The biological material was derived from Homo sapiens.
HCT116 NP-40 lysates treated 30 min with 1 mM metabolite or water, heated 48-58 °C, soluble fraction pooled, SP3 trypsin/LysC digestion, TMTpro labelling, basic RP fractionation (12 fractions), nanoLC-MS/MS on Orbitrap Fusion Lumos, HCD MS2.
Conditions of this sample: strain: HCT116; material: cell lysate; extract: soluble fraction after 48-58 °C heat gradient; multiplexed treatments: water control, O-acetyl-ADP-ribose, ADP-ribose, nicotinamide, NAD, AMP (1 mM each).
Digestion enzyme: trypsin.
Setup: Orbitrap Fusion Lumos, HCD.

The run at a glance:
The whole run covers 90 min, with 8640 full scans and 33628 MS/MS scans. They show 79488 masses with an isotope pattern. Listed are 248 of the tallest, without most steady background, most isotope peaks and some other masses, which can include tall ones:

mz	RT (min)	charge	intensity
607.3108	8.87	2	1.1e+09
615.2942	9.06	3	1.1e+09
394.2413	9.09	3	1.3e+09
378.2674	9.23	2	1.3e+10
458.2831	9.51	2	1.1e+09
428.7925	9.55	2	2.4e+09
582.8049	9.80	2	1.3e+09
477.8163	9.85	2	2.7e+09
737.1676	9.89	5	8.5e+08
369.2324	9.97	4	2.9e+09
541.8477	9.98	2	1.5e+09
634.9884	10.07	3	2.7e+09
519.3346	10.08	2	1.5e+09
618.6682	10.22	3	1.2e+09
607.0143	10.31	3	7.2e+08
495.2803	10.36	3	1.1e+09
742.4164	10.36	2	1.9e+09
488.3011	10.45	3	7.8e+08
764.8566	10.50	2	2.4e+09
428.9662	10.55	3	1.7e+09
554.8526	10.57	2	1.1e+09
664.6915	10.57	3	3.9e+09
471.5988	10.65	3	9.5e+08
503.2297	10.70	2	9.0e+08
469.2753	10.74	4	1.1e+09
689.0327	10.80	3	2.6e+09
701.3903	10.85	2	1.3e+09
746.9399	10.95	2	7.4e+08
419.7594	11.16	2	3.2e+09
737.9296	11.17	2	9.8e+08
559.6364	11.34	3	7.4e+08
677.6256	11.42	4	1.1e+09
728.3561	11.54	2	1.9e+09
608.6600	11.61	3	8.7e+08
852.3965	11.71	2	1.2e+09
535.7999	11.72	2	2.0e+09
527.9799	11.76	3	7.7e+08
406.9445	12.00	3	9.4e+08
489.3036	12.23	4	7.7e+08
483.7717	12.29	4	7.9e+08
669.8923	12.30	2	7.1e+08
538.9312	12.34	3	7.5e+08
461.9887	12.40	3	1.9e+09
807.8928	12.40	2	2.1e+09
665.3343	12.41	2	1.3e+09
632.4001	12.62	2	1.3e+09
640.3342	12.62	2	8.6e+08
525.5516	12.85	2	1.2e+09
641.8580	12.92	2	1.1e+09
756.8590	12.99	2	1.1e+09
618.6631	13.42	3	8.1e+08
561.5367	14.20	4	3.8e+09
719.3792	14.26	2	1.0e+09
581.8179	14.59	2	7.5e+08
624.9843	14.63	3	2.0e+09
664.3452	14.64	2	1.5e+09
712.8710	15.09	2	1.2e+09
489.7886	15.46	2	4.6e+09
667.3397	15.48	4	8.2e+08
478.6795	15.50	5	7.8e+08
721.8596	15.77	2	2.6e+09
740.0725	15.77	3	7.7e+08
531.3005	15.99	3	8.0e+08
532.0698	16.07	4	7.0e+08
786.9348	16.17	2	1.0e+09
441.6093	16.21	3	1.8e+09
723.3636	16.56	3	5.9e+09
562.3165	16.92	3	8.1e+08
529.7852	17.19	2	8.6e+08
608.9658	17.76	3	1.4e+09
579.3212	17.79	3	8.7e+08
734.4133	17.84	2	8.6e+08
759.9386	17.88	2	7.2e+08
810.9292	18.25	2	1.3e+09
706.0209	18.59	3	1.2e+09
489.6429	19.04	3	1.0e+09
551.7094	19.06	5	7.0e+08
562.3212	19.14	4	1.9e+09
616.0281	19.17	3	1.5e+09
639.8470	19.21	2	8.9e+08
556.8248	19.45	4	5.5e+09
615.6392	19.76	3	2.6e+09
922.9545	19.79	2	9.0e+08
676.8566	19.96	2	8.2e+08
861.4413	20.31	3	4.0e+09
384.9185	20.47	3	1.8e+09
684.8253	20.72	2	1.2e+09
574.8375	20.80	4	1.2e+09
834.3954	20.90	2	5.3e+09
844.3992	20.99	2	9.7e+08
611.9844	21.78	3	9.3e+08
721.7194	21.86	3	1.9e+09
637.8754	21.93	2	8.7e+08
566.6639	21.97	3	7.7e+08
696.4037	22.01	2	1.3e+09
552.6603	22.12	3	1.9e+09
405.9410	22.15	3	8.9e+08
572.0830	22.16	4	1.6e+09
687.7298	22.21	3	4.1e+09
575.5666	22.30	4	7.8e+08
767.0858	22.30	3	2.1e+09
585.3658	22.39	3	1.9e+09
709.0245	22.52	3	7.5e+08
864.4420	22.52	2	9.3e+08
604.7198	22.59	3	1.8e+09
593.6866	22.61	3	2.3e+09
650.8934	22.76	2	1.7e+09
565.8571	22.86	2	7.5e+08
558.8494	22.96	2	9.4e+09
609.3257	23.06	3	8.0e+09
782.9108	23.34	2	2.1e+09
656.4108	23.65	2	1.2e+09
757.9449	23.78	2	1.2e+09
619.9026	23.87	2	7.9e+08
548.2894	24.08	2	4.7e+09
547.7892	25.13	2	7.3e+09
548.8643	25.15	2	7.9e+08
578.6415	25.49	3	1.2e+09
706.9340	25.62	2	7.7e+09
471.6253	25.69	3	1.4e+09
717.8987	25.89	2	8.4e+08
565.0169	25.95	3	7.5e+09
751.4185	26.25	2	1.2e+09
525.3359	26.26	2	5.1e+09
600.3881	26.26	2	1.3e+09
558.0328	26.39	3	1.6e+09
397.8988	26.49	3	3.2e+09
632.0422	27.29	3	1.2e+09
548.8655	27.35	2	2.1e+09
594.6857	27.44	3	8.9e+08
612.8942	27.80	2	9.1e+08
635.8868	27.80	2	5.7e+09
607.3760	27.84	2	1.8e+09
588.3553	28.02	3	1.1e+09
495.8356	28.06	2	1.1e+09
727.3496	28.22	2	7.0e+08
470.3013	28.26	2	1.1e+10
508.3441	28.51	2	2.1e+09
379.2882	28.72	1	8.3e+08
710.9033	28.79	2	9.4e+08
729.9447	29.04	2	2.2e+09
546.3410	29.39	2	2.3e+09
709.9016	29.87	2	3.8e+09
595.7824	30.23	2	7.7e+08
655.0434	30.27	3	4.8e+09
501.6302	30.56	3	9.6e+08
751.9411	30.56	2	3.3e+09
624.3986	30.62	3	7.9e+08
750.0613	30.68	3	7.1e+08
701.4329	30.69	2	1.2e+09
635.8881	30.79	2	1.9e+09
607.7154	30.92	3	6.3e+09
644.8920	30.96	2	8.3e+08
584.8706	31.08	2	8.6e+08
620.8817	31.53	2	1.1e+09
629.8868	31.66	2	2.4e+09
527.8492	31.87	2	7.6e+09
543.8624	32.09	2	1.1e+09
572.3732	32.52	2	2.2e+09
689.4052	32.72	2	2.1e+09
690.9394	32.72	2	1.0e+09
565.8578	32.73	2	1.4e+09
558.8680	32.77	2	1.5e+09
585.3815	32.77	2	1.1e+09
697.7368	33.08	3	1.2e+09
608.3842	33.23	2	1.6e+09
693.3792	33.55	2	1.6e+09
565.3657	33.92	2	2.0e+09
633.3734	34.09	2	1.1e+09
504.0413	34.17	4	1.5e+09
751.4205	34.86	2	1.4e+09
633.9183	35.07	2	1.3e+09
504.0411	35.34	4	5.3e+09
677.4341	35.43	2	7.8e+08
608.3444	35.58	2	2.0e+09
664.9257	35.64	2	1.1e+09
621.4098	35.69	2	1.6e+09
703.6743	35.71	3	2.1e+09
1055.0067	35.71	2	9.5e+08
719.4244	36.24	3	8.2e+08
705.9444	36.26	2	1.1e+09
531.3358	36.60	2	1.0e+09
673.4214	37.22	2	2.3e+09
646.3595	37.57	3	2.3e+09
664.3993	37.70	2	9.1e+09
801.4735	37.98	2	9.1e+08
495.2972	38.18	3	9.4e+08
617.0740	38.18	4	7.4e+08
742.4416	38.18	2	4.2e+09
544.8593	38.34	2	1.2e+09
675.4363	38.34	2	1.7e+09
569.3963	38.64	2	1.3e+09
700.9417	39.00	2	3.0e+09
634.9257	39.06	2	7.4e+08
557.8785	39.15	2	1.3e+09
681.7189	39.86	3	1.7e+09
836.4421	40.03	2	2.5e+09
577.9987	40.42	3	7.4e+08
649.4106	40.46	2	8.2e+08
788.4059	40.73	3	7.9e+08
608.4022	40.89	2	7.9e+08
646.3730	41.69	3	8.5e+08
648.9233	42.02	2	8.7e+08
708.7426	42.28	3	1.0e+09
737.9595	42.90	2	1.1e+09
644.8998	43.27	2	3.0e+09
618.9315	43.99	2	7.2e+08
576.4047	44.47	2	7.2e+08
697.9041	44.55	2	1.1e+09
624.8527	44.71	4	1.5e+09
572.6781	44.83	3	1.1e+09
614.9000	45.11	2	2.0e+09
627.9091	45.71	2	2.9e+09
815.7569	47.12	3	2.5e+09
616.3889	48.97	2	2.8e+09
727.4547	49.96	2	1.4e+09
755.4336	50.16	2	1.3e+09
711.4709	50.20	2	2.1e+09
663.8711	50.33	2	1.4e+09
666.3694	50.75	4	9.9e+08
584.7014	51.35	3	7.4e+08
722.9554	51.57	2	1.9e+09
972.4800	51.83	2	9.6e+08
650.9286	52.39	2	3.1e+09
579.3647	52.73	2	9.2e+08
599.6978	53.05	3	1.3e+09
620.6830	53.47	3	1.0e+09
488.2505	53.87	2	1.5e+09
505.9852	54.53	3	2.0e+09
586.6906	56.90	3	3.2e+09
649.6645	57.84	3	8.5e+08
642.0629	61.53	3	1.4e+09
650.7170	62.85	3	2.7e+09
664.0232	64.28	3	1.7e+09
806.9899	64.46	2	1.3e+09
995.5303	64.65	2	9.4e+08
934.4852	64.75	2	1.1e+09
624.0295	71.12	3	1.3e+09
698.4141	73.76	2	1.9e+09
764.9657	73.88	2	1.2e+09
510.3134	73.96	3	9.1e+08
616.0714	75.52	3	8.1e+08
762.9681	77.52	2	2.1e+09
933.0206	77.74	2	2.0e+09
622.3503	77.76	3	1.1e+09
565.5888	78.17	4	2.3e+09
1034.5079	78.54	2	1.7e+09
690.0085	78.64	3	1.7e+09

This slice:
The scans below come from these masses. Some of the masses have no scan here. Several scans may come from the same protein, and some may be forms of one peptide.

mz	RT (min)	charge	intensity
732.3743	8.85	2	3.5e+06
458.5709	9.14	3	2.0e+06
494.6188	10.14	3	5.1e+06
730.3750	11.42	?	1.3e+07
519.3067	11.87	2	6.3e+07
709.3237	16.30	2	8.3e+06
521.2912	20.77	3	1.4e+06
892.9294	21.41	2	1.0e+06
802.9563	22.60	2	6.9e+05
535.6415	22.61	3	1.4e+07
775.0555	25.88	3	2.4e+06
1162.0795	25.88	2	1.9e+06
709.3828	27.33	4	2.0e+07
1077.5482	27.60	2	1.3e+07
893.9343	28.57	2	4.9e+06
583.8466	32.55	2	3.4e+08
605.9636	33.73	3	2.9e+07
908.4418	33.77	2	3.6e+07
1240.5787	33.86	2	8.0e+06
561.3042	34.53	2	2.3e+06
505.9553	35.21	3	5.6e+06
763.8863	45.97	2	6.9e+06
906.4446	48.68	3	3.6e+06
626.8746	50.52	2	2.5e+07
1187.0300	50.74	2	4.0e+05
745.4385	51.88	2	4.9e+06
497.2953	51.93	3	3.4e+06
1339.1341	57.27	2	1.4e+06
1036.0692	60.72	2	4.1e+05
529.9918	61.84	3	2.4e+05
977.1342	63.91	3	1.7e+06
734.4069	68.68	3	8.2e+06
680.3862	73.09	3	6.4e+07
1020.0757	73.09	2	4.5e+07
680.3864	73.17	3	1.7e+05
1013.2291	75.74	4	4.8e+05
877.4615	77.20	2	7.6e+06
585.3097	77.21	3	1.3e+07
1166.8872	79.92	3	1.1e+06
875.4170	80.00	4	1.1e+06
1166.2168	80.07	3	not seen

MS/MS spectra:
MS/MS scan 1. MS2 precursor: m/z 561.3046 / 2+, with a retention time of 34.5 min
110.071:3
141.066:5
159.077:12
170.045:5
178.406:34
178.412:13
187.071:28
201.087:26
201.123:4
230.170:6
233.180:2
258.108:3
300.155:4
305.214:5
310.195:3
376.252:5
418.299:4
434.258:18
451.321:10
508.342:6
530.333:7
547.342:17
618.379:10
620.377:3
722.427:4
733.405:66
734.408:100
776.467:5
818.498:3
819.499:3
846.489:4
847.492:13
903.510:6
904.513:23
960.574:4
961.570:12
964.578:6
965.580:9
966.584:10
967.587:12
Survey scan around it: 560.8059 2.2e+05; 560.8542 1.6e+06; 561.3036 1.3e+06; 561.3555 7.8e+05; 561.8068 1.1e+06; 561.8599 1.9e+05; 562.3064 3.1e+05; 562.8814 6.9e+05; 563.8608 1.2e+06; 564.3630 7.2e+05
Matches:
1. (+304.21)-EIADLGEA (99%)
From: Alanine--tRNA ligase, cytoplasmic (AARS1, P49588)
Peaks accounted for:
mz,ion
733.405,b4
201.087,y2-H2O
434.258,b1
547.342,b2
618.379,b3
903.510,b6
305.214,whole tag
846.489,b5
300.155,internal IAD
258.108,y3-H2O
819.499,a5 M+1
818.498,a5

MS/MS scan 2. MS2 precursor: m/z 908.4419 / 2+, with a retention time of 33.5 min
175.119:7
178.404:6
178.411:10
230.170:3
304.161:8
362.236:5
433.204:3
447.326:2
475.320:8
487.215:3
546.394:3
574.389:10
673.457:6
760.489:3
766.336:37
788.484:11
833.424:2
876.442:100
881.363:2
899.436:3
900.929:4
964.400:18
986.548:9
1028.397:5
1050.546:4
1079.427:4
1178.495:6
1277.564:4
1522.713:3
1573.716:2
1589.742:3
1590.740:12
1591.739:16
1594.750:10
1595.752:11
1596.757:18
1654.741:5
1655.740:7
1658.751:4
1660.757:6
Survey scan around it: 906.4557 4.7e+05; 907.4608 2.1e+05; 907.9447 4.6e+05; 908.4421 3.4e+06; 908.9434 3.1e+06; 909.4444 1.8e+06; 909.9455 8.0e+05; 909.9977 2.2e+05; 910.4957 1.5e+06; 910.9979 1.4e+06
Matches:
1. (+304.21)-GLVVDM(+15.99)DGFEEER (99%)
From: Alanine--tRNA ligase, cytoplasmic (AARS1, P49588)
Peaks accounted for:
mz,ion
876.442,parent-CH4SO 2+
766.336,y6
964.400,y8-CH4SO
788.484,b5
574.389,b3
986.548,b7-CH4SO
475.320,b2
304.161,y2
175.119,y1
673.457,b4
1178.495,y10-CH4SO
1028.397,y8
362.236,b1
1277.564,y11-CH4SO
1079.427,y9-CH4SO
1050.546,b7
433.204,y3
760.489,a5
546.394,a3
899.436,parent-H2O 2+
881.363,y7
447.326,a2

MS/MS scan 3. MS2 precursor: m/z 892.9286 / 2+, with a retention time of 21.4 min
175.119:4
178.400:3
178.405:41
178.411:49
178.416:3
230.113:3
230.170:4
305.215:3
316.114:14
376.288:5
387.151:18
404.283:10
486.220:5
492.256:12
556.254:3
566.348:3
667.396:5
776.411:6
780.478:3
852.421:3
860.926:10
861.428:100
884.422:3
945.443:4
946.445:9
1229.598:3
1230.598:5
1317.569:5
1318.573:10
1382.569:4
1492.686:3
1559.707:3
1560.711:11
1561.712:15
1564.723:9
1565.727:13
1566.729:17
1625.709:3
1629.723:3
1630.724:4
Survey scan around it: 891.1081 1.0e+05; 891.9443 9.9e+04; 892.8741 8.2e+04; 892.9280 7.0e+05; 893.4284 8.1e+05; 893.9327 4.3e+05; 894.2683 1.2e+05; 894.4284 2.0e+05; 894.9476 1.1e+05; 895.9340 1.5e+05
Matches:
1. (+304.21)-VGAEDADGID(-18.01)M(+15.99)AYR (20%)
2. (+304.21)-VGAEDAD(-18.01)GIDM(+15.99)AYR (15%)
From: Alanine--tRNA ligase, cytoplasmic (AARS1, P49588), if the peptide is right
Peaks accounted for (top candidate):
mz,ion
492.256,y4-CH4SO
404.283,b1
860.926,parent-CH4SO 2+
776.411,b5
376.288,a1
1317.569,y13-CH4SO
175.119,y1
945.443,y9-CH4SO
1229.598,b10
556.254,y4
305.215,whole tag

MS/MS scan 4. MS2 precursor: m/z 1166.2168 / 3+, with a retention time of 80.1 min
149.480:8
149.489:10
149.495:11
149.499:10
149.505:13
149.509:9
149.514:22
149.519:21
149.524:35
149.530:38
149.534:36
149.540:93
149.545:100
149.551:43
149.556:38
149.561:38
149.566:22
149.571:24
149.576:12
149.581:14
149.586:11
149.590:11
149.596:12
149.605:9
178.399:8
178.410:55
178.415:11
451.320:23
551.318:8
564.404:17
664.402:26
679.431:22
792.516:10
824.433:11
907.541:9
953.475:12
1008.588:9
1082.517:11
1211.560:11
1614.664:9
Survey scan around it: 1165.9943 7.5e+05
Matches:
1. (+304.21)-M(+15.99)VIC(+57.02)EEEGDDDVIADDGFGTTDIDLK(+304.21) (90%)
From: Protein capicua homolog (CIC, Q96RK0)
Peaks accounted for:
mz,ion
664.402,b3
451.320,y1
679.431,y3
564.404,y2
953.475,b5
1082.517,b6
1211.560,b7
824.433,b4
792.516,y4
907.541,y5
1008.588,y6
551.318,b2

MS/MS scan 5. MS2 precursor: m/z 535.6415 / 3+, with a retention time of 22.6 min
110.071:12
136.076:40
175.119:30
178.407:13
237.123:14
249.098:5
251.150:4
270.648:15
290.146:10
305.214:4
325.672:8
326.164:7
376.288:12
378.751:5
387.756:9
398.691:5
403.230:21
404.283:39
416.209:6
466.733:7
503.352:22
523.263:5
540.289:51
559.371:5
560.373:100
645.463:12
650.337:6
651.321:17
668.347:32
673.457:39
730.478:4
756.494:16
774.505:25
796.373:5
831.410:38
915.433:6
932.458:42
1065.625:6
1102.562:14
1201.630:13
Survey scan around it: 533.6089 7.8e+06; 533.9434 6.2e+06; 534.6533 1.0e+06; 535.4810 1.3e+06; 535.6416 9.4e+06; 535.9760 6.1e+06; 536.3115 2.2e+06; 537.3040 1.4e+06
Matches:
1. (+304.21)-VVGITYQHIDR (99%)
From: Eukaryotic translation initiation factor 3 subunit K (EIF3K, Q9UBQ5)
Peaks accounted for:
mz,ion
560.373,b3
540.289,y4
932.458,y7
136.076,Y immonium
404.283,b1
673.457,b4
831.410,y6
668.347,y5
175.119,y1
774.505,b5
503.352,b2
403.230,y3
651.321,y5-NH3
756.494,b5-H2O
270.648,y4 2+
1102.562,y9
1201.630,y10
645.463,a4
110.071,H immonium
376.288,a1
290.146,y2
325.672,y5-H2O 2+
326.164,y5-NH3 2+
466.733,y7 2+
416.209,y6 2+
650.337,y5-H2O
1065.625,b7
915.433,y7-NH3
523.263,y4-NH3
305.214,whole tag
251.150,internal HI

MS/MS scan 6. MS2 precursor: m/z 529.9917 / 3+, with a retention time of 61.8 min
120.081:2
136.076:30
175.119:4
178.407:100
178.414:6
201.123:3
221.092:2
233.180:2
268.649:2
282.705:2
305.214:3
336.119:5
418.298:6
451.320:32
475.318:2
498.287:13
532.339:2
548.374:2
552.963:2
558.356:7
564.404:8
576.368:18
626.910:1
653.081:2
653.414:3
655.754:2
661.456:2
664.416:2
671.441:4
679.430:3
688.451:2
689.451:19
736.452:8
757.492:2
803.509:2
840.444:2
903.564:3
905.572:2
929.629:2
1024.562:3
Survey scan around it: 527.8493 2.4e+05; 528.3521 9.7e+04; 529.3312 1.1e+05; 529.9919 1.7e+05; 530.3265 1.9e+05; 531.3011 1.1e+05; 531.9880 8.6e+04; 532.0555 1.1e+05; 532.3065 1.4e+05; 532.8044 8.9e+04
Matches:
1. (+304.21)-IGTIYGDLK(+304.21) (99%)
From: Alanine--tRNA ligase, cytoplasmic (AARS1, P49588)
Peaks accounted for:
mz,ion
451.320,y1
136.076,Y immonium
689.451,b4
576.368,b3
498.287,y6-NH3 2+
564.404,y2
736.452,y4
558.356,b3-H2O
418.298,b1
336.119,internal YGD
671.441,b4-H2O
679.430,y3
305.214,whole tag
1024.562,b7
475.318,b2
661.456,a4
282.705,y2 2+
221.092,internal YG
548.374,a3

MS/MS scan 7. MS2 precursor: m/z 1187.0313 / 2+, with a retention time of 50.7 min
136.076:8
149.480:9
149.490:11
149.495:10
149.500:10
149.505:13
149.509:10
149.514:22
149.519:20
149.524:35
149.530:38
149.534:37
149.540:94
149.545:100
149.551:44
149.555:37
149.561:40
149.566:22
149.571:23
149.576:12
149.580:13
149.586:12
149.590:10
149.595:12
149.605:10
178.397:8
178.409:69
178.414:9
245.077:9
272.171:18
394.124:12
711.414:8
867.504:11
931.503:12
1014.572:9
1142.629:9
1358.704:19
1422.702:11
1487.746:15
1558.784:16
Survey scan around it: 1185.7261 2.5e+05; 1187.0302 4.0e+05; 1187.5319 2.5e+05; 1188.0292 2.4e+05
Matches:
1. DEYDDLAESEQFGVVM(+15.99)GTVPR (60%)
From: Protein diaphanous homolog 1 (DIAPH1, O60610), if the peptide is right
Peaks accounted for:
mz,ion
1358.704,y13-CH4SO
272.171,y2
1558.784,y15-CH4SO
1487.746,y14-CH4SO
931.503,y9
1422.702,y13
867.504,y9-CH4SO
1142.629,y11-CH4SO
1014.572,y10-CH4SO
245.077,b2
711.414,y7-CH4SO
136.076,Y immonium

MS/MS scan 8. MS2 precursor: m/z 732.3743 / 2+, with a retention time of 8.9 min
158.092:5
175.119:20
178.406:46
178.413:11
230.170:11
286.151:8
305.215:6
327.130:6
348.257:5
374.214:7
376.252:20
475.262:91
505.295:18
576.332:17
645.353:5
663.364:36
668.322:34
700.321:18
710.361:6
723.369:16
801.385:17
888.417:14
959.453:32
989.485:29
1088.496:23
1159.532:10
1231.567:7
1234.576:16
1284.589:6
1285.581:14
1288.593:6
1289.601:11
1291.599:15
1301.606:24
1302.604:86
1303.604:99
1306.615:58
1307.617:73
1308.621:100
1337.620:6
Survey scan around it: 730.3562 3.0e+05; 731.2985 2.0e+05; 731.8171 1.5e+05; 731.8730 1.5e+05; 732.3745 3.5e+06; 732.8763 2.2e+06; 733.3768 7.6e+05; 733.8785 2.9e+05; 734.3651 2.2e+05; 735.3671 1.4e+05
Matches:
1. (+304.21)-AEASPNDTAGAR (99%)
From: Protein capicua homolog (CIC, Q96RK0)
Peaks accounted for:
mz,ion
475.262,y5
663.364,b4
959.453,y10
989.485,b7
1088.496,y11
175.119,y1
376.252,b1
505.295,b2
576.332,b3
801.385,y8
723.369,parent-H2O 2+
888.417,y9
286.151,y3-NH3
374.214,y4
327.130,internal PND
305.215,whole tag
158.092,y1-NH3
348.257,a1
645.353,b4-H2O

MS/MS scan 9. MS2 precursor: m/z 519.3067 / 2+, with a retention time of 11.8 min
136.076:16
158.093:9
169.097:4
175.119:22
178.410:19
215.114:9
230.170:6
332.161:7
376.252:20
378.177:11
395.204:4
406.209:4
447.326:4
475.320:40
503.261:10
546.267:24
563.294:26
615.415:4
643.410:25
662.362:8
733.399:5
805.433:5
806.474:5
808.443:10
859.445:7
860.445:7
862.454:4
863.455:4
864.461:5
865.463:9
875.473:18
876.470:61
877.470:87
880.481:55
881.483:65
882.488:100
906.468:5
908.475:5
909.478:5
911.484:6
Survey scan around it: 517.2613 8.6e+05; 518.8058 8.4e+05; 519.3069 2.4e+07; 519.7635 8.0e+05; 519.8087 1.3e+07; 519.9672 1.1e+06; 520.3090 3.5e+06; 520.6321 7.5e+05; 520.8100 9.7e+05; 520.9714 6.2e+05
Matches:
1. (+304.21)-AVPAYGR (99%)
From: Ribosome biogenesis protein BOP1 (BOP1, Q14137)
Peaks accounted for:
mz,ion
475.320,b2
563.294,y5
643.410,b4
546.267,y5-NH3
175.119,y1
376.252,b1
136.076,Y immonium
378.177,y3-NH3
158.093,y1-NH3
215.114,y2-NH3
662.362,y6
332.161,internal PAY
806.474,b5
447.326,a2
395.204,y3
615.415,a4

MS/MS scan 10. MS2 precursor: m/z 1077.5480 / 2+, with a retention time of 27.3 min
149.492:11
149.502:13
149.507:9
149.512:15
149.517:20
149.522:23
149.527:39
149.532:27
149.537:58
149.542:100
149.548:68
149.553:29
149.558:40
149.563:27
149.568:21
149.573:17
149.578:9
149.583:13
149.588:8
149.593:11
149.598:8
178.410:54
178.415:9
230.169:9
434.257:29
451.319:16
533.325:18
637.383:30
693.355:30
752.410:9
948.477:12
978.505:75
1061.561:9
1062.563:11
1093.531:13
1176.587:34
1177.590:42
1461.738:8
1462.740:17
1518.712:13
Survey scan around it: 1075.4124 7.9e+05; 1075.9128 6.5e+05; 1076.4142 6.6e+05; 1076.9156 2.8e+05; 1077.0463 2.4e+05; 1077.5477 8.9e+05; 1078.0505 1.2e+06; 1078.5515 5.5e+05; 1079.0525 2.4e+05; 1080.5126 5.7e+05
Matches:
1. (+304.21)-EVC(+57.02)PSAIDPEDGEK(+304.21) (99%)
From: Autophagy protein 5 (ATG5, Q9H1Y0)
Peaks accounted for:
mz,ion
978.505,y6
1177.590,b8 M+1
1176.587,b8
637.383,y3
693.355,b3
434.257,b1
533.325,b2
451.319,y1
1093.531,y7
948.477,b6
1062.563,b7 M+1
752.410,y4
1061.561,b7
1461.738,y11

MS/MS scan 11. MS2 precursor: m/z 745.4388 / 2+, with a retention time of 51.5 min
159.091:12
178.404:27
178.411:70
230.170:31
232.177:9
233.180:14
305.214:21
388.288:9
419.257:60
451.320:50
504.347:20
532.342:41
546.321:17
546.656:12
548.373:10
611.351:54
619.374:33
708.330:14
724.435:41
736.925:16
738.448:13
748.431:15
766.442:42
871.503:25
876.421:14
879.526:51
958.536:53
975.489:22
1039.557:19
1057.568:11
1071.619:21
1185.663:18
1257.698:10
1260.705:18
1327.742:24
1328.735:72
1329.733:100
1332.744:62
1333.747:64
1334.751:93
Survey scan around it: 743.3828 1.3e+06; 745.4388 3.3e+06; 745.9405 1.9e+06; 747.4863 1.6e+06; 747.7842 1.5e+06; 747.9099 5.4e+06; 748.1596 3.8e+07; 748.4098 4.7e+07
Matches:
1. (+304.21)-NISFLC(+57.02)K(+304.21) (99%)
From: Protein diaphanous homolog 1 (DIAPH1, O60610)
Peaks accounted for:
mz,ion
419.257,b1
611.351,y2
958.536,y5
879.526,b5
451.320,y1
766.442,b4
724.435,y3
532.342,b2
619.374,b3
871.503,y4
1071.619,y6
305.214,whole tag
504.347,a2
1039.557,b6
736.925,parent-NH3 2+
748.431,b4-H2O
738.448,a4

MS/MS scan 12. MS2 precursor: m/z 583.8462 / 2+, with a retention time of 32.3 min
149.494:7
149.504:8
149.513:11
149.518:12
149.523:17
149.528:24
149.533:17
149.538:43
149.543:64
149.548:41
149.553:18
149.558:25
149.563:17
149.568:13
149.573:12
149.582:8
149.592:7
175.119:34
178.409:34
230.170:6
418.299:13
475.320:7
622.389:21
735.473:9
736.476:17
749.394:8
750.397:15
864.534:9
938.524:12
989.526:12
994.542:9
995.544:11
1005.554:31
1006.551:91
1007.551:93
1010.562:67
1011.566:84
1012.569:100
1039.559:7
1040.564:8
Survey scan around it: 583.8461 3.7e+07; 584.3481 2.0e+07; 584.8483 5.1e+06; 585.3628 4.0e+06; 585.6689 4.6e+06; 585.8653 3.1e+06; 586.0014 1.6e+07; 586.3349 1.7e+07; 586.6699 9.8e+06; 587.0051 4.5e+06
Matches:
1. (+304.21)-IGFIQER (65%)
From: NADPH--cytochrome P450 reductase (POR, P16435), if the peptide is right
Peaks accounted for:
mz,ion
175.119,y1
622.389,b3
418.299,b1
735.473,b4
749.394,y6
475.320,b2

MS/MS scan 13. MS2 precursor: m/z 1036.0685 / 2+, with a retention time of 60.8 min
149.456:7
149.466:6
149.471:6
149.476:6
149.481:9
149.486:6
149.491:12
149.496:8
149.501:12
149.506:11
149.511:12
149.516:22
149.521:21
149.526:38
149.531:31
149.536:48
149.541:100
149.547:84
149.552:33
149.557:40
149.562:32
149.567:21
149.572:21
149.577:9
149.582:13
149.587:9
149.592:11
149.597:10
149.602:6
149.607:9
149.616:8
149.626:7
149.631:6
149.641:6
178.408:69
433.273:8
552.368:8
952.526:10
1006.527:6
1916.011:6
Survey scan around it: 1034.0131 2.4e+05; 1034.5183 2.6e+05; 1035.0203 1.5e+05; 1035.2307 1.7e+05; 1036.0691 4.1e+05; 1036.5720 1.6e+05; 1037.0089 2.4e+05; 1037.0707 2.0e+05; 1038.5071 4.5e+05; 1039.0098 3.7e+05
Matches:
1. (+304.21)-QIW(+31.99)QNLGLDDTK(+304.21) (40%)
From: Alanine--tRNA ligase, cytoplasmic (AARS1, P49588), if the peptide is right
Peaks accounted for:
mz,ion
952.526,y6
552.368,y2
433.273,b1
1006.527,b5

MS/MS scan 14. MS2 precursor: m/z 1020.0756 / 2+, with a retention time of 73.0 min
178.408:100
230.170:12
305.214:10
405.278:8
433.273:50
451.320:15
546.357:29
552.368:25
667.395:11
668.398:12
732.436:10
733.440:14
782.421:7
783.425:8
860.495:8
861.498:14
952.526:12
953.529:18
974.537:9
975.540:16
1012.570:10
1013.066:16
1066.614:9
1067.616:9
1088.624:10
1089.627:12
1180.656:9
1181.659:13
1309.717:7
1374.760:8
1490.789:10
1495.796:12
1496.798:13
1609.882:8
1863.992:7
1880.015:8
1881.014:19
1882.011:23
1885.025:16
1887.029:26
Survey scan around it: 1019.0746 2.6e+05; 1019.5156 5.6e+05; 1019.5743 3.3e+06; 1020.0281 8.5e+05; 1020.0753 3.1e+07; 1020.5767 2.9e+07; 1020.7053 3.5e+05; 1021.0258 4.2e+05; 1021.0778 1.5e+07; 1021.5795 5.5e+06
Matches:
1. (+304.21)-QIWQNLGLDDTK(+304.21) (99%)
From: Alanine--tRNA ligase, cytoplasmic (AARS1, P49588)
Peaks accounted for:
mz,ion
433.273,b1
546.357,b2
552.368,y2
451.320,y1
952.526,y6
667.395,y3
732.436,b3
305.214,whole tag
974.537,b5
860.495,b4
405.278,a1
782.421,y4

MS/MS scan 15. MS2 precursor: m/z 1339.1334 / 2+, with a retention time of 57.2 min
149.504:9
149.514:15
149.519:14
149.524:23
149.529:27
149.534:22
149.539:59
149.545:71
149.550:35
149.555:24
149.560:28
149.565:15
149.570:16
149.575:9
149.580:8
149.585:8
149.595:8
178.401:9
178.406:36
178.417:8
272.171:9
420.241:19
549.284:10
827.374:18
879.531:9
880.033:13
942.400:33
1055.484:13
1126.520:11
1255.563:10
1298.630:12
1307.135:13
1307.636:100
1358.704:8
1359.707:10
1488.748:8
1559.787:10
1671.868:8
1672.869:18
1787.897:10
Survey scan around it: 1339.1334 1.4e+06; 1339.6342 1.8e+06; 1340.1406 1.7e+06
Matches:
1. (+304.21)-DEYDDLAESEQFGVVM(+15.99)GTVPR (90%)
From: Protein diaphanous homolog 1 (DIAPH1, O60610)
Peaks accounted for:
mz,ion
942.400,b5
420.241,b1
827.374,b4
1055.484,b6
1307.135,parent-CH4SO 2+
1126.520,b7
1359.707,y13-CH4SO M+1
1255.563,b8
549.284,b2
272.171,y2
1358.704,y13-CH4SO
1671.868,y16-CH4SO

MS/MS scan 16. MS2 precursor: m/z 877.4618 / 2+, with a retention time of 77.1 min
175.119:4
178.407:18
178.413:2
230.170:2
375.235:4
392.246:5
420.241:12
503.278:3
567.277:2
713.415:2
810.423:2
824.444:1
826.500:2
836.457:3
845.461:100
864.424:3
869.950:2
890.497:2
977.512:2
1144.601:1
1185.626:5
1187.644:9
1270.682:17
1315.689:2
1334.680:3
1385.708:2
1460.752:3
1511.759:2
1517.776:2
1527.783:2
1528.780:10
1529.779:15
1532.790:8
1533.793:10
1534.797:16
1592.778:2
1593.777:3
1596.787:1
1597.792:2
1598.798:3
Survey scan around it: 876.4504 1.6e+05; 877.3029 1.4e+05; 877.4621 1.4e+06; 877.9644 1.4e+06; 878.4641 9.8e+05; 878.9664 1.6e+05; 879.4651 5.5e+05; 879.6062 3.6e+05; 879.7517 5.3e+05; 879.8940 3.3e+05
Matches:
1. (+304.21)-DM(+15.99)PLLSC(+57.02)LESLR (99%)
From: Protein diaphanous homolog 1 (DIAPH1, O60610)
Peaks accounted for:
mz,ion
845.461,parent-CH4SO 2+
1270.682,y11-CH4SO
420.241,b1
1187.644,y10
392.246,a1
375.235,y3
175.119,y1
1334.680,y11
864.424,y7
503.278,b2-CH4SO
713.415,b4-CH4SO
567.277,b2
826.500,b5-CH4SO
1315.689,b9-CH4SO
890.497,b5

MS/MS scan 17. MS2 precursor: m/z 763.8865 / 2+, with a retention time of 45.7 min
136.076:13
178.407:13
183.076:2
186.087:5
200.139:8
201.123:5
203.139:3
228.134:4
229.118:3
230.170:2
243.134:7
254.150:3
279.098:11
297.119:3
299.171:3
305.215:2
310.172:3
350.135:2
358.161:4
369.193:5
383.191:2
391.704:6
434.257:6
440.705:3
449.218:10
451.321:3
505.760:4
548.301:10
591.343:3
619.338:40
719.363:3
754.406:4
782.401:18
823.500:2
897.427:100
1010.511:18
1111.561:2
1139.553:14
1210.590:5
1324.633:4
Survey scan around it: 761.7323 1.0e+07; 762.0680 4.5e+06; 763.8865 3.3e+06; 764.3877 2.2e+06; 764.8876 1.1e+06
Matches:
1. (+304.21)-ENAYDLEANLA (99%)
From: Eukaryotic translation initiation factor 3 subunit K (EIF3K, Q9UBQ5)
Peaks accounted for:
mz,ion
897.427,b5
619.338,b3
1010.511,b6
782.401,b4
1139.553,b7
136.076,Y immonium
279.098,internal YD
548.301,b2
200.139,internal NL-CO
243.134,internal LE
434.257,b1
201.123,internal DL-CO
1210.590,b8
186.087,internal NA
1324.633,b9
228.134,internal NL
754.406,a4
358.161,internal DLE
229.118,internal DL
203.139,y2
591.343,a3
299.171,y3-H2O
350.135,internal AYD
305.215,whole tag
1111.561,a7

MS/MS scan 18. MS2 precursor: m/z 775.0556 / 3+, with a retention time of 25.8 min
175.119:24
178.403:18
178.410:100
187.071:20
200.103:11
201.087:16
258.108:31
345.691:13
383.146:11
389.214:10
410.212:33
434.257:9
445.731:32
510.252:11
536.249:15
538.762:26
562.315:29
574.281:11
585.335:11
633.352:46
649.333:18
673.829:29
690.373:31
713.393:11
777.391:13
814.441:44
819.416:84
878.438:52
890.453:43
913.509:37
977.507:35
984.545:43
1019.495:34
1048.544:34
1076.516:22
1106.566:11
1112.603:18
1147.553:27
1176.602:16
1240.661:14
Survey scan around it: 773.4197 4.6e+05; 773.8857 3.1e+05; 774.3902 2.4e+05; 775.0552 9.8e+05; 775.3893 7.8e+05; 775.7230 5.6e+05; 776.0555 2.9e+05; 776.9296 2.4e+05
Matches:
1. (+304.21)-EQAGEAEGAQAVTQLM(+15.99)VDR (99%)
From: AP-3 complex subunit delta-1 (AP3D1, O14617)
Peaks accounted for:
mz,ion
819.416,b5
878.438,y7
633.352,b3
814.441,y7-CH4SO
890.453,b6
984.545,y9-CH4SO
913.509,y8-CH4SO
977.507,y8
1048.544,y9
1019.495,b7
690.373,b4
258.108,internal AGE
562.315,b2
1147.553,b9
175.119,y1
1076.516,b8
187.071,internal GE
649.333,y5
1112.603,y10-CH4SO
201.087,internal EA
1176.602,y10
536.249,y4
1240.661,y12-CH4SO
777.391,y6
713.393,y6-CH4SO
200.103,internal QA
585.335,y5-CH4SO
389.214,y3
434.257,b1

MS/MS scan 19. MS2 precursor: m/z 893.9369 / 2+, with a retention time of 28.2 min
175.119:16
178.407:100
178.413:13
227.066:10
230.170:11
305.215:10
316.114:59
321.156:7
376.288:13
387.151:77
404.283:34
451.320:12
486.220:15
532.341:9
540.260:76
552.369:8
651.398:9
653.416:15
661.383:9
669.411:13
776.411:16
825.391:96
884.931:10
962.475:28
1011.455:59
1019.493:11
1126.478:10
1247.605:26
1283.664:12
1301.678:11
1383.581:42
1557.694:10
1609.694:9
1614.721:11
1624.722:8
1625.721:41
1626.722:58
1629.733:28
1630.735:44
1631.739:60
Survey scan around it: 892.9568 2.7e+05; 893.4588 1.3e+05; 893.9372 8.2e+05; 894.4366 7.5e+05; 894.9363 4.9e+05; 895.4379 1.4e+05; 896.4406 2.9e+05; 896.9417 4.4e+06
Matches:
1. (+304.21)-VGAEDADGIDMAYR (99%)
From: Alanine--tRNA ligase, cytoplasmic (AARS1, P49588)
Peaks accounted for:
mz,ion
825.391,y7
387.151,internal AEDA
540.260,y4
316.114,internal AED
1011.455,y9
1383.581,y13
404.283,b1
962.475,b7
1247.605,b10
175.119,y1
776.411,b5
376.288,a1
1019.493,b8
884.931,parent-H2O 2+
305.215,whole tag
1126.478,y10
661.383,b4
532.341,b3
321.156,y2-NH3

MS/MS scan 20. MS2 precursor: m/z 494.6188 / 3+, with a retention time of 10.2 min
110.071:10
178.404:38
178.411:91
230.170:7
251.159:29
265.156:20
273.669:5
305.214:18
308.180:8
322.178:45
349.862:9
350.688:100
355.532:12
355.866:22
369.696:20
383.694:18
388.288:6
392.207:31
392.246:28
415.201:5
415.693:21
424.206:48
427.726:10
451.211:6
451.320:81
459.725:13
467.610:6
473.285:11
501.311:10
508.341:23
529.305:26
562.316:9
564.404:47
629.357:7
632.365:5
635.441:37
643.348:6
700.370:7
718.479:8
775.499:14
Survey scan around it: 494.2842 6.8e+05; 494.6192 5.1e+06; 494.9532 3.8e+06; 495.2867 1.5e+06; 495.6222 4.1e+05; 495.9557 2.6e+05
Matches:
1. (+304.21)-SHNGM(+15.99)ALK(+304.21) (99%)
From: Endoplasmic reticulum junction formation protein lunapark (LNPK, Q9C0E8)
Peaks accounted for:
mz,ion
350.688,b4 2+
451.320,y1
424.206,b5 2+
564.404,y2
322.178,b3 2+
635.441,y3
392.246,b1
529.305,b2
415.693,b5-NH3 2+
265.156,b2 2+
305.214,whole tag
775.499,y5-CH4SO
459.725,b6 2+
473.285,parent-CH4SO 3+
110.071,H immonium
501.311,a2
718.479,y4-CH4SO
700.370,b4
451.211,b6-NH3 2+
643.348,b3
415.201,b5-H2O 2+

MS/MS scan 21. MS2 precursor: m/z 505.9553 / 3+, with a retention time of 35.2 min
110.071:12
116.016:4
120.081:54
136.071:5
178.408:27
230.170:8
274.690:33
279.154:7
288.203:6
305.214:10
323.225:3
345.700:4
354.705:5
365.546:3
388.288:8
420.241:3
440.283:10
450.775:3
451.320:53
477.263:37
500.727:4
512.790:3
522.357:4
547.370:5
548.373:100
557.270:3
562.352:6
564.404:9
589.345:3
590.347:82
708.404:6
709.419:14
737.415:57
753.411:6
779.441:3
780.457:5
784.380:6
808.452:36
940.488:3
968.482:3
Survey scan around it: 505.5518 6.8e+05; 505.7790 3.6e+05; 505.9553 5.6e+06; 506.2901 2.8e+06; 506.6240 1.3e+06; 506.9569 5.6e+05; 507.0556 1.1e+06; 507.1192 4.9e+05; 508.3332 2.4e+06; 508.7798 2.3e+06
Matches:
1. (+304.21)-GDLFAC(+57.02)PK(+304.21) (99%)
From: ADP-ribose glycohydrolase OARD1 (OARD1, Q9Y530)
Peaks accounted for:
mz,ion
548.373,y2
590.347,b3
737.415,b4
120.081,F immonium
451.320,y1
477.263,b2
808.452,b5
274.690,y2 2+
709.419,a4
305.214,whole tag
708.404,y3
562.352,a3
780.457,a5
354.705,y3 2+
968.482,b6
940.488,a6
779.441,y4

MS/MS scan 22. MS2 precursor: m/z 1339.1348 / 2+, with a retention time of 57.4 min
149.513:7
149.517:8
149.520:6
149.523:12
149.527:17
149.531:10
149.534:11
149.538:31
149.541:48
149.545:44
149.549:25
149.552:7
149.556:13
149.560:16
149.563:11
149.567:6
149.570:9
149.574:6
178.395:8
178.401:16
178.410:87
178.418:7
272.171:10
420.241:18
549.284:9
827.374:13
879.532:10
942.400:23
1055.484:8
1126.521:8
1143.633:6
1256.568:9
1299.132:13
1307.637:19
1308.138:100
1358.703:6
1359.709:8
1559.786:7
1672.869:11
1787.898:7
Same precursor as scan 15 and at about the same time. The peaks in common include scan 15's b1, b2, b4, b5, b6, b7 and y2.
Matches:
1. (+304.21)-DEYDDLAESEQFGVVM(+15.99)GTVPR (90%)
From: Protein diaphanous homolog 1 (DIAPH1, O60610)
Peaks accounted for:
mz,ion
942.400,b5
420.241,b1
827.374,b4
272.171,y2
549.284,b2
1126.521,b7
1055.484,b6
1359.709,y13-CH4SO M+1
1358.703,y13-CH4SO

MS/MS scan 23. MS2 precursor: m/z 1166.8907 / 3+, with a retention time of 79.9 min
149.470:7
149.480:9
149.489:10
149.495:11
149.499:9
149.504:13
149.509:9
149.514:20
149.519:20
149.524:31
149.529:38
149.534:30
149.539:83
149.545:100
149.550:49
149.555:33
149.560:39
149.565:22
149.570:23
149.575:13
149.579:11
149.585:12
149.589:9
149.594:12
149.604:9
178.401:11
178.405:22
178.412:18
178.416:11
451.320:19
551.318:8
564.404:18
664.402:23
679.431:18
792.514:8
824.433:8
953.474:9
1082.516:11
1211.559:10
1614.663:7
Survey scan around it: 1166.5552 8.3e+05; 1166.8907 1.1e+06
Matches:
1. (+304.21)-M(+15.99)VIC(+57.02)EEEGDDDVIADDGFGTTDIDLK(+304.21) via the M+2 peak (90%)
From: Protein capicua homolog (CIC, Q96RK0)
Peaks accounted for:
mz,ion
664.402,b3
451.320,y1
679.431,y3
564.404,y2
1082.516,b6
1211.559,b7
953.474,b5
551.318,b2
824.433,b4
792.514,y4

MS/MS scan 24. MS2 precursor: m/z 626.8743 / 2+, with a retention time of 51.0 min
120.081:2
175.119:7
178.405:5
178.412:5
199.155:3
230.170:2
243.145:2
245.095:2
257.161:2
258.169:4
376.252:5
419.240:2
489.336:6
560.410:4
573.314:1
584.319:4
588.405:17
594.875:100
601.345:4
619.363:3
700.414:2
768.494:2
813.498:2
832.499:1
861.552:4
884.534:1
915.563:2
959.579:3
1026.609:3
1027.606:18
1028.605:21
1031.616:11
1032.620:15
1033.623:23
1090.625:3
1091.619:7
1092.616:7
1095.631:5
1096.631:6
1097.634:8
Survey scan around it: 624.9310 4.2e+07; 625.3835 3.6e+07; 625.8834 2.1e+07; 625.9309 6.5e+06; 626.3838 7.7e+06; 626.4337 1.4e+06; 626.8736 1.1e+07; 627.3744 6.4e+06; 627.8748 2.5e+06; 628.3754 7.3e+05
Matches:
1. (+304.21)-ALVPM(+15.99)FVR (90%)
From: NADPH--cytochrome P450 reductase (POR, P16435)
Peaks accounted for:
mz,ion
594.875,parent-CH4SO 2+
588.405,b3
175.119,y1
489.336,b2
376.252,b1
601.345,y5-CH4SO
560.410,a3
813.498,y7-CH4SO
768.494,b5-CH4SO
120.081,F immonium
257.161,y2-NH3
915.563,b6-CH4SO
700.414,y6-CH4SO
832.499,b5

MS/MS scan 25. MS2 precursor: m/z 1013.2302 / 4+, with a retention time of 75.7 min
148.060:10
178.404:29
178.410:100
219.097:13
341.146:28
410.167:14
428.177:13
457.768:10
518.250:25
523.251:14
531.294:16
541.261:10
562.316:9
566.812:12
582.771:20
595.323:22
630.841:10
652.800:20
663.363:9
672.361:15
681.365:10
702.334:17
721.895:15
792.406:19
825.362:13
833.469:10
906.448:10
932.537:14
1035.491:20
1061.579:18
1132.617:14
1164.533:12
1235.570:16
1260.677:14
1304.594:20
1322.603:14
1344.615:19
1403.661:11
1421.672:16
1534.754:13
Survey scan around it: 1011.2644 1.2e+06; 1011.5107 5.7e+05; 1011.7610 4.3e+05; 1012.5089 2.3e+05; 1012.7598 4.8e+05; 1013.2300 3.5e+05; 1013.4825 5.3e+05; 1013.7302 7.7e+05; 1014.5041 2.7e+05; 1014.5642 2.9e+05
Matches:
1. (+304.21)-QETENEEASVIETNSTVPGADSIPDPELSGESLTAE (90%)
From: Endoplasmic reticulum junction formation protein lunapark (LNPK, Q9C0E8)
Peaks accounted for:
mz,ion
341.146,internal PGAD
1304.594,b9-H2O
1035.491,b6
792.406,b4
1344.615,y13
1421.672,b10
1235.570,b8
1322.603,b9
1534.754,b11
219.097,y2
428.177,internal PGADS
1164.533,b7
1403.661,b10-H2O
906.448,b5
148.060,y1
541.261,internal PGADSI
562.316,b2
663.363,b3
Apparently also in the isolation window: (+304.21)-AAVEGTVEAGATVESTAC(+57.02), charge 2, m/z 1014.00; its peaks: b6 833.469, b7 932.537, b8 1061.579, b9 1132.617, b11 1260.677

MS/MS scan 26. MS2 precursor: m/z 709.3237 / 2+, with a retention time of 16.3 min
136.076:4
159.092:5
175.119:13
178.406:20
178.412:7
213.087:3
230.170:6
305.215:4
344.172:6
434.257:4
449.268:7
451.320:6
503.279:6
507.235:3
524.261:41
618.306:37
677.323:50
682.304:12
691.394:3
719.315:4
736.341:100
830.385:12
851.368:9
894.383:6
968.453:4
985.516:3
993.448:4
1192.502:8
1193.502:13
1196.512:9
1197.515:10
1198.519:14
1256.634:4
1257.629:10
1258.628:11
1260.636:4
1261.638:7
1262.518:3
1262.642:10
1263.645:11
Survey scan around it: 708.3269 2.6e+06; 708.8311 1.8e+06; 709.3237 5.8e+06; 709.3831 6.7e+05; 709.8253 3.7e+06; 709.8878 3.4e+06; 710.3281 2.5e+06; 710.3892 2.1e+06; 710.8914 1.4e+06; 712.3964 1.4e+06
Matches:
1. (+304.21)-M(+15.99)DDPDYWR (99%)
From: Ribosome biogenesis protein BOP1 (BOP1, Q14137)
Peaks accounted for:
mz,ion
736.341,y5
677.323,parent-CH4SO 2+
524.261,y3
618.306,b3-CH4SO
175.119,y1
830.385,b5-CH4SO
682.304,b3
851.368,y6
344.172,y2-NH3
894.383,b5
503.279,b2-CH4SO
159.092,W immonium
993.448,b6-CH4SO
719.315,y5-NH3
305.215,whole tag
136.076,Y immonium
213.087,internal DP
507.235,y3-NH3

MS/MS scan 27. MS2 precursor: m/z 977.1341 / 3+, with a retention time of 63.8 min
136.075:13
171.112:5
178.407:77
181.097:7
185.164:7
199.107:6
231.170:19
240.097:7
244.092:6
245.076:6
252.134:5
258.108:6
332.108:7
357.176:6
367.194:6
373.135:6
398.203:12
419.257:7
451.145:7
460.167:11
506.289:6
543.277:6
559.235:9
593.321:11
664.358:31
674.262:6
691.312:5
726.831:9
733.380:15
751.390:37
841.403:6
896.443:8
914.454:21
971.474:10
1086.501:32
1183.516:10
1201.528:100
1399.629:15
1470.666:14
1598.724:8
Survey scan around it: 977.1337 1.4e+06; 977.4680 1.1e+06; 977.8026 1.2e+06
Matches:
1. (+304.21)-NSSASYGDDPTAQSLQDVSDEQVLV (99%)
From: Protein diaphanous homolog 1 (DIAPH1, O60610)
Peaks accounted for:
mz,ion
1201.528,b9
751.390,b5
1086.501,b8
664.358,b4
914.454,b6
231.170,y2
1399.629,b11
733.380,b5-H2O
1470.666,b12
136.075,Y immonium
398.203,internal PTAQ
460.167,internal SDEQ
593.321,b3
1183.516,b9-H2O
971.474,b7
896.443,b6-H2O
1598.724,b13
419.257,b1
451.145,internal YGDD
181.097,internal PT-H2O
332.108,internal SDE
240.097,internal EQ-H2O
258.108,internal EQ
199.107,internal PT
244.092,internal QD
357.176,internal LQD
373.135,internal DEQ
506.289,b2
245.076,internal DE
171.112,internal PT-CO

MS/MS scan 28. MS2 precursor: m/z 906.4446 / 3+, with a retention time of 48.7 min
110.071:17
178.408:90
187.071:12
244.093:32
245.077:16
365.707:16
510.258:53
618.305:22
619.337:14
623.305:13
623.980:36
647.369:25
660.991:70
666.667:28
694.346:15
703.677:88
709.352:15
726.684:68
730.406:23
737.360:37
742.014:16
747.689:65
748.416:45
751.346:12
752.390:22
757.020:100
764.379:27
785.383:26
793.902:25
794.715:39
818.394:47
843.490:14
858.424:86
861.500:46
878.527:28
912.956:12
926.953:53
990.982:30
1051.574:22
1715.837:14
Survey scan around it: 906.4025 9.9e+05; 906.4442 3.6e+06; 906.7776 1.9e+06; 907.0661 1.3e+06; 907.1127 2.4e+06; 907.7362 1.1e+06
Matches:
1. (+304.21)-QGEERDPEVELEHQQC(+57.02)LAVF (90%)
From: N-alpha-acetyltransferase 35, NatC auxiliary subunit (NAA35, Q5VZE5)
Peaks accounted for:
mz,ion
858.424,b12 2+
926.953,b13 2+
510.258,b6 2+
737.360,y6
990.982,b14 2+
785.383,b11-NH3 2+
793.902,b11 2+
110.071,H immonium
619.337,b3
1715.837,b12
623.305,b8 2+

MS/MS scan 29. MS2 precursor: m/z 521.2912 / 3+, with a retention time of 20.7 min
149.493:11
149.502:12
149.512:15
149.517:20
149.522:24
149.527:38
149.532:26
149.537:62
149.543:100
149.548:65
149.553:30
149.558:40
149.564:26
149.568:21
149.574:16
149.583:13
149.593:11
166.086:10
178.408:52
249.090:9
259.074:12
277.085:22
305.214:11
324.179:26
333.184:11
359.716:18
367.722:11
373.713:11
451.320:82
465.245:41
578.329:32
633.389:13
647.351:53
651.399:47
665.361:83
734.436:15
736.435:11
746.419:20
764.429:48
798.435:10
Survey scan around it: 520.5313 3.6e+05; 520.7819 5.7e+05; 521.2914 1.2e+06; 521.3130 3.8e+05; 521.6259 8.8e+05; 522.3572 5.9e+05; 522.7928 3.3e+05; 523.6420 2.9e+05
Matches:
1. (+304.21)-C(+57.02)LSVM(+15.99)EAK(+304.21) (99%)
From: Alanine--tRNA ligase, cytoplasmic (AARS1, P49588)
Peaks accounted for:
mz,ion
665.361,b3
451.320,y1
647.351,b3-H2O
764.429,b4
651.399,y3
465.245,b1
578.329,b2
746.419,b4-H2O
734.436,y4-CH4SO
633.389,y3-H2O
305.214,whole tag
736.435,a4
798.435,y4

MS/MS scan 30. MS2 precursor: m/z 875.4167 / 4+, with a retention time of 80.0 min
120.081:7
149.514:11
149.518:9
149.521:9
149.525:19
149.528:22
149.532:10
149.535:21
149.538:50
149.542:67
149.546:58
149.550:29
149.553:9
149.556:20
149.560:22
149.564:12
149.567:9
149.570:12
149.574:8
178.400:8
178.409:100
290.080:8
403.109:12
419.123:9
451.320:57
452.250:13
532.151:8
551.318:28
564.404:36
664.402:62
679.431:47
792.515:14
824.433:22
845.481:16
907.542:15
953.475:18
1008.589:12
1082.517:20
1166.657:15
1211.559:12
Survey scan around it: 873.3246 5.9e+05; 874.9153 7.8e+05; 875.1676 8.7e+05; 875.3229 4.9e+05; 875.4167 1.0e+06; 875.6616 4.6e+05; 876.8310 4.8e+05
Matches:
1. (+304.21)-M(+15.99)VIC(+57.02)EEEGDDDVIADDGFGTTDIDLK(+304.21) via the M+2 peak (99%)
From: Protein capicua homolog (CIC, Q96RK0)
Peaks accounted for:
mz,ion
664.402,b3
451.320,y1
679.431,y3
564.404,y2
551.318,b2
824.433,b4
1082.517,b6
953.475,b5
907.542,y5
1166.657,y8
792.515,y4
452.250,b1
403.109,internal GDDD
1008.589,y6
1211.559,b7
419.123,internal C(+57.02)EE
290.080,internal C(+57.02)E
120.081,F immonium

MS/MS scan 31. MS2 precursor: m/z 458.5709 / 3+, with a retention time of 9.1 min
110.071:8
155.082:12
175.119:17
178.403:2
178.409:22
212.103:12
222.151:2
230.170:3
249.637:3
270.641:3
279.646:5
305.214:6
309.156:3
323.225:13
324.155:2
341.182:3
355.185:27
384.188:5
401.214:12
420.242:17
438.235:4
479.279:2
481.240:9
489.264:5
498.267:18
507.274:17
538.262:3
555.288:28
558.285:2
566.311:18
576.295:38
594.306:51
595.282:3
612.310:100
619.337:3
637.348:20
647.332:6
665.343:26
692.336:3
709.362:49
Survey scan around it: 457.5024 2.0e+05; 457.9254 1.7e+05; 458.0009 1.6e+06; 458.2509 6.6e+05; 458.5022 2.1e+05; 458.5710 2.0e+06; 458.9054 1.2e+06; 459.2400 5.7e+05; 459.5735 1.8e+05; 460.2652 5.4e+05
Matches:
1. (+304.21)-DSSAPGGPPER (99%)
From: Endoplasmic reticulum junction formation protein lunapark (LNPK, Q9C0E8)
Peaks accounted for:
mz,ion
612.310,y6
594.306,b3
709.362,y7
576.295,b3-H2O
555.288,y5
355.185,y7 2+
665.343,b4
637.348,a4
566.311,a3
498.267,y4
420.242,b1
507.274,b2
175.119,y1
212.103,internal PGG
401.214,y3
155.082,internal PG
481.240,y4-NH3
647.332,b4-H2O
305.214,whole tag
489.264,b2-H2O
384.188,y3-NH3
309.156,internal PGGP
249.637,y4 2+
595.282,y6-NH3
692.336,y7-NH3
538.262,y5-NH3
324.155,internal PPE
479.279,a2

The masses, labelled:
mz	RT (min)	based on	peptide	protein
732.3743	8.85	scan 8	(+304.21)-AEASPNDTAGAR	CIC
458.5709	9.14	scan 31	(+304.21)-DSSAPGGPPER	LNPK
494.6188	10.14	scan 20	(+304.21)-SHNGM(+15.99)ALK(+304.21)	LNPK
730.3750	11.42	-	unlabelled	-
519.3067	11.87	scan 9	(+304.21)-AVPAYGR	BOP1
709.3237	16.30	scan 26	(+304.21)-M(+15.99)DDPDYWR	BOP1
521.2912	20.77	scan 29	(+304.21)-C(+57.02)LSVM(+15.99)EAK(+304.21)	AARS1
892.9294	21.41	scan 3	(+304.21)-VGAEDADGID(-18.01)M(+15.99)AYR (only a guess)	AARS1, if the peptide is right
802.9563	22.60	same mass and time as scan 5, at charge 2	(+304.21)-VVGITYQHIDR	EIF3K
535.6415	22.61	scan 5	(+304.21)-VVGITYQHIDR	EIF3K
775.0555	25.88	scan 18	(+304.21)-EQAGEAEGAQAVTQLM(+15.99)VDR	AP3D1
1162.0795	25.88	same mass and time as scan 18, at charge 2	(+304.21)-EQAGEAEGAQAVTQLM(+15.99)VDR	AP3D1
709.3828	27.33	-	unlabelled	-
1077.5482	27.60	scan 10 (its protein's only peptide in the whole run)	(+304.21)-EVC(+57.02)PSAIDPEDGEK(+304.21)	ATG5 (rests on one peptide)
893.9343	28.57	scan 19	(+304.21)-VGAEDADGIDMAYR	AARS1
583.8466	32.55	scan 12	(+304.21)-IGFIQER (uncertain)	POR, if the peptide is right
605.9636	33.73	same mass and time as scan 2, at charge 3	(+304.21)-GLVVDM(+15.99)DGFEEER	AARS1
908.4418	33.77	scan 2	(+304.21)-GLVVDM(+15.99)DGFEEER	AARS1
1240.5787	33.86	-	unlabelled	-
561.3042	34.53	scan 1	(+304.21)-EIADLGEA	AARS1
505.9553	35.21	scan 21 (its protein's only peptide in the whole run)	(+304.21)-GDLFAC(+57.02)PK(+304.21)	OARD1 (rests on one peptide)
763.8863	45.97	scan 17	(+304.21)-ENAYDLEANLA	EIF3K
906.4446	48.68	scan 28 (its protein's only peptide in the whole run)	(+304.21)-QGEERDPEVELEHQQC(+57.02)LAVF	NAA35 (rests on one peptide)
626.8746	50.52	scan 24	(+304.21)-ALVPM(+15.99)FVR	POR
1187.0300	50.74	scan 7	DEYDDLAESEQFGVVM(+15.99)GTVPR (uncertain)	DIAPH1, if the peptide is right
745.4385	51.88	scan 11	(+304.21)-NISFLC(+57.02)K(+304.21)	DIAPH1
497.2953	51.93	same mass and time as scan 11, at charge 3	(+304.21)-NISFLC(+57.02)K(+304.21)	DIAPH1
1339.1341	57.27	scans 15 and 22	(+304.21)-DEYDDLAESEQFGVVM(+15.99)GTVPR	DIAPH1
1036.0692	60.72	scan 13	(+304.21)-QIW(+31.99)QNLGLDDTK(+304.21) (only a guess)	AARS1, if the peptide is right
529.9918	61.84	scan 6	(+304.21)-IGTIYGDLK(+304.21)	AARS1
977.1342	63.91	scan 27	(+304.21)-NSSASYGDDPTAQSLQDVSDEQVLV	DIAPH1
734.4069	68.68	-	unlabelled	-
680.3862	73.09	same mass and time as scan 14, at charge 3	(+304.21)-QIWQNLGLDDTK(+304.21)	AARS1
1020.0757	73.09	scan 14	(+304.21)-QIWQNLGLDDTK(+304.21)	AARS1
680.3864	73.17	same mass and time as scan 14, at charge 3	(+304.21)-QIWQNLGLDDTK(+304.21)	AARS1
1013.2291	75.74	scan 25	(+304.21)-QETENEEASVIETNSTVPGADSIPDPELSGESLTAE	LNPK
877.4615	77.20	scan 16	(+304.21)-DM(+15.99)PLLSC(+57.02)LESLR	DIAPH1
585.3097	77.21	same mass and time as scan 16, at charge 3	(+304.21)-DM(+15.99)PLLSC(+57.02)LESLR	DIAPH1
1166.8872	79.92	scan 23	(+304.21)-M(+15.99)VIC(+57.02)EEEGDDDVIADDGFGTTDIDLK(+304.21) via the M+2 peak	CIC
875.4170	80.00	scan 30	(+304.21)-M(+15.99)VIC(+57.02)EEEGDDDVIADDGFGTTDIDLK(+304.21) via the M+2 peak	CIC
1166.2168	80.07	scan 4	(+304.21)-M(+15.99)VIC(+57.02)EEEGDDDVIADDGFGTTDIDLK(+304.21)	CIC

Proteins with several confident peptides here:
- Scans 1, 2, 6, 14, 19 and 29: 6 peptides of Alanine--tRNA ligase, cytoplasmic (AARS1, P49588). These scans cover residues 154-165, 283-296, 433-445, 576-584, 773-780 and 794-801 of its 968 residues. Scans 3 and 13 may belong here too.
- Scans 4, 8, 23 and 30: 2 peptides of Protein capicua homolog (CIC, Q96RK0). These scans cover residues 1350-1375 and 1606-1617 of its 2517 residues.
- Scans 5 and 17: 2 peptides of Eukaryotic translation initiation factor 3 subunit K (EIF3K, Q9UBQ5). These scans cover residues 39-49 and 145-155 of its 218 residues.
- Scans 9 and 26: 2 peptides of Ribosome biogenesis protein BOP1 (BOP1, Q14137). These scans cover residues 176-183 and 352-358 of its 746 residues.
- Scans 11, 15, 16, 22 and 27: 4 peptides of Protein diaphanous homolog 1 (DIAPH1, O60610). These scans cover residues 70-94, 158-169, 912-932 and 1000-1006 of its 1272 residues. Scan 7 may belong here too.
- Scans 20, 25 and 31: 3 peptides of Endoplasmic reticulum junction formation protein lunapark (LNPK, Q9C0E8). These scans cover residues 200-210, 281-288 and 393-428 of its 428 residues.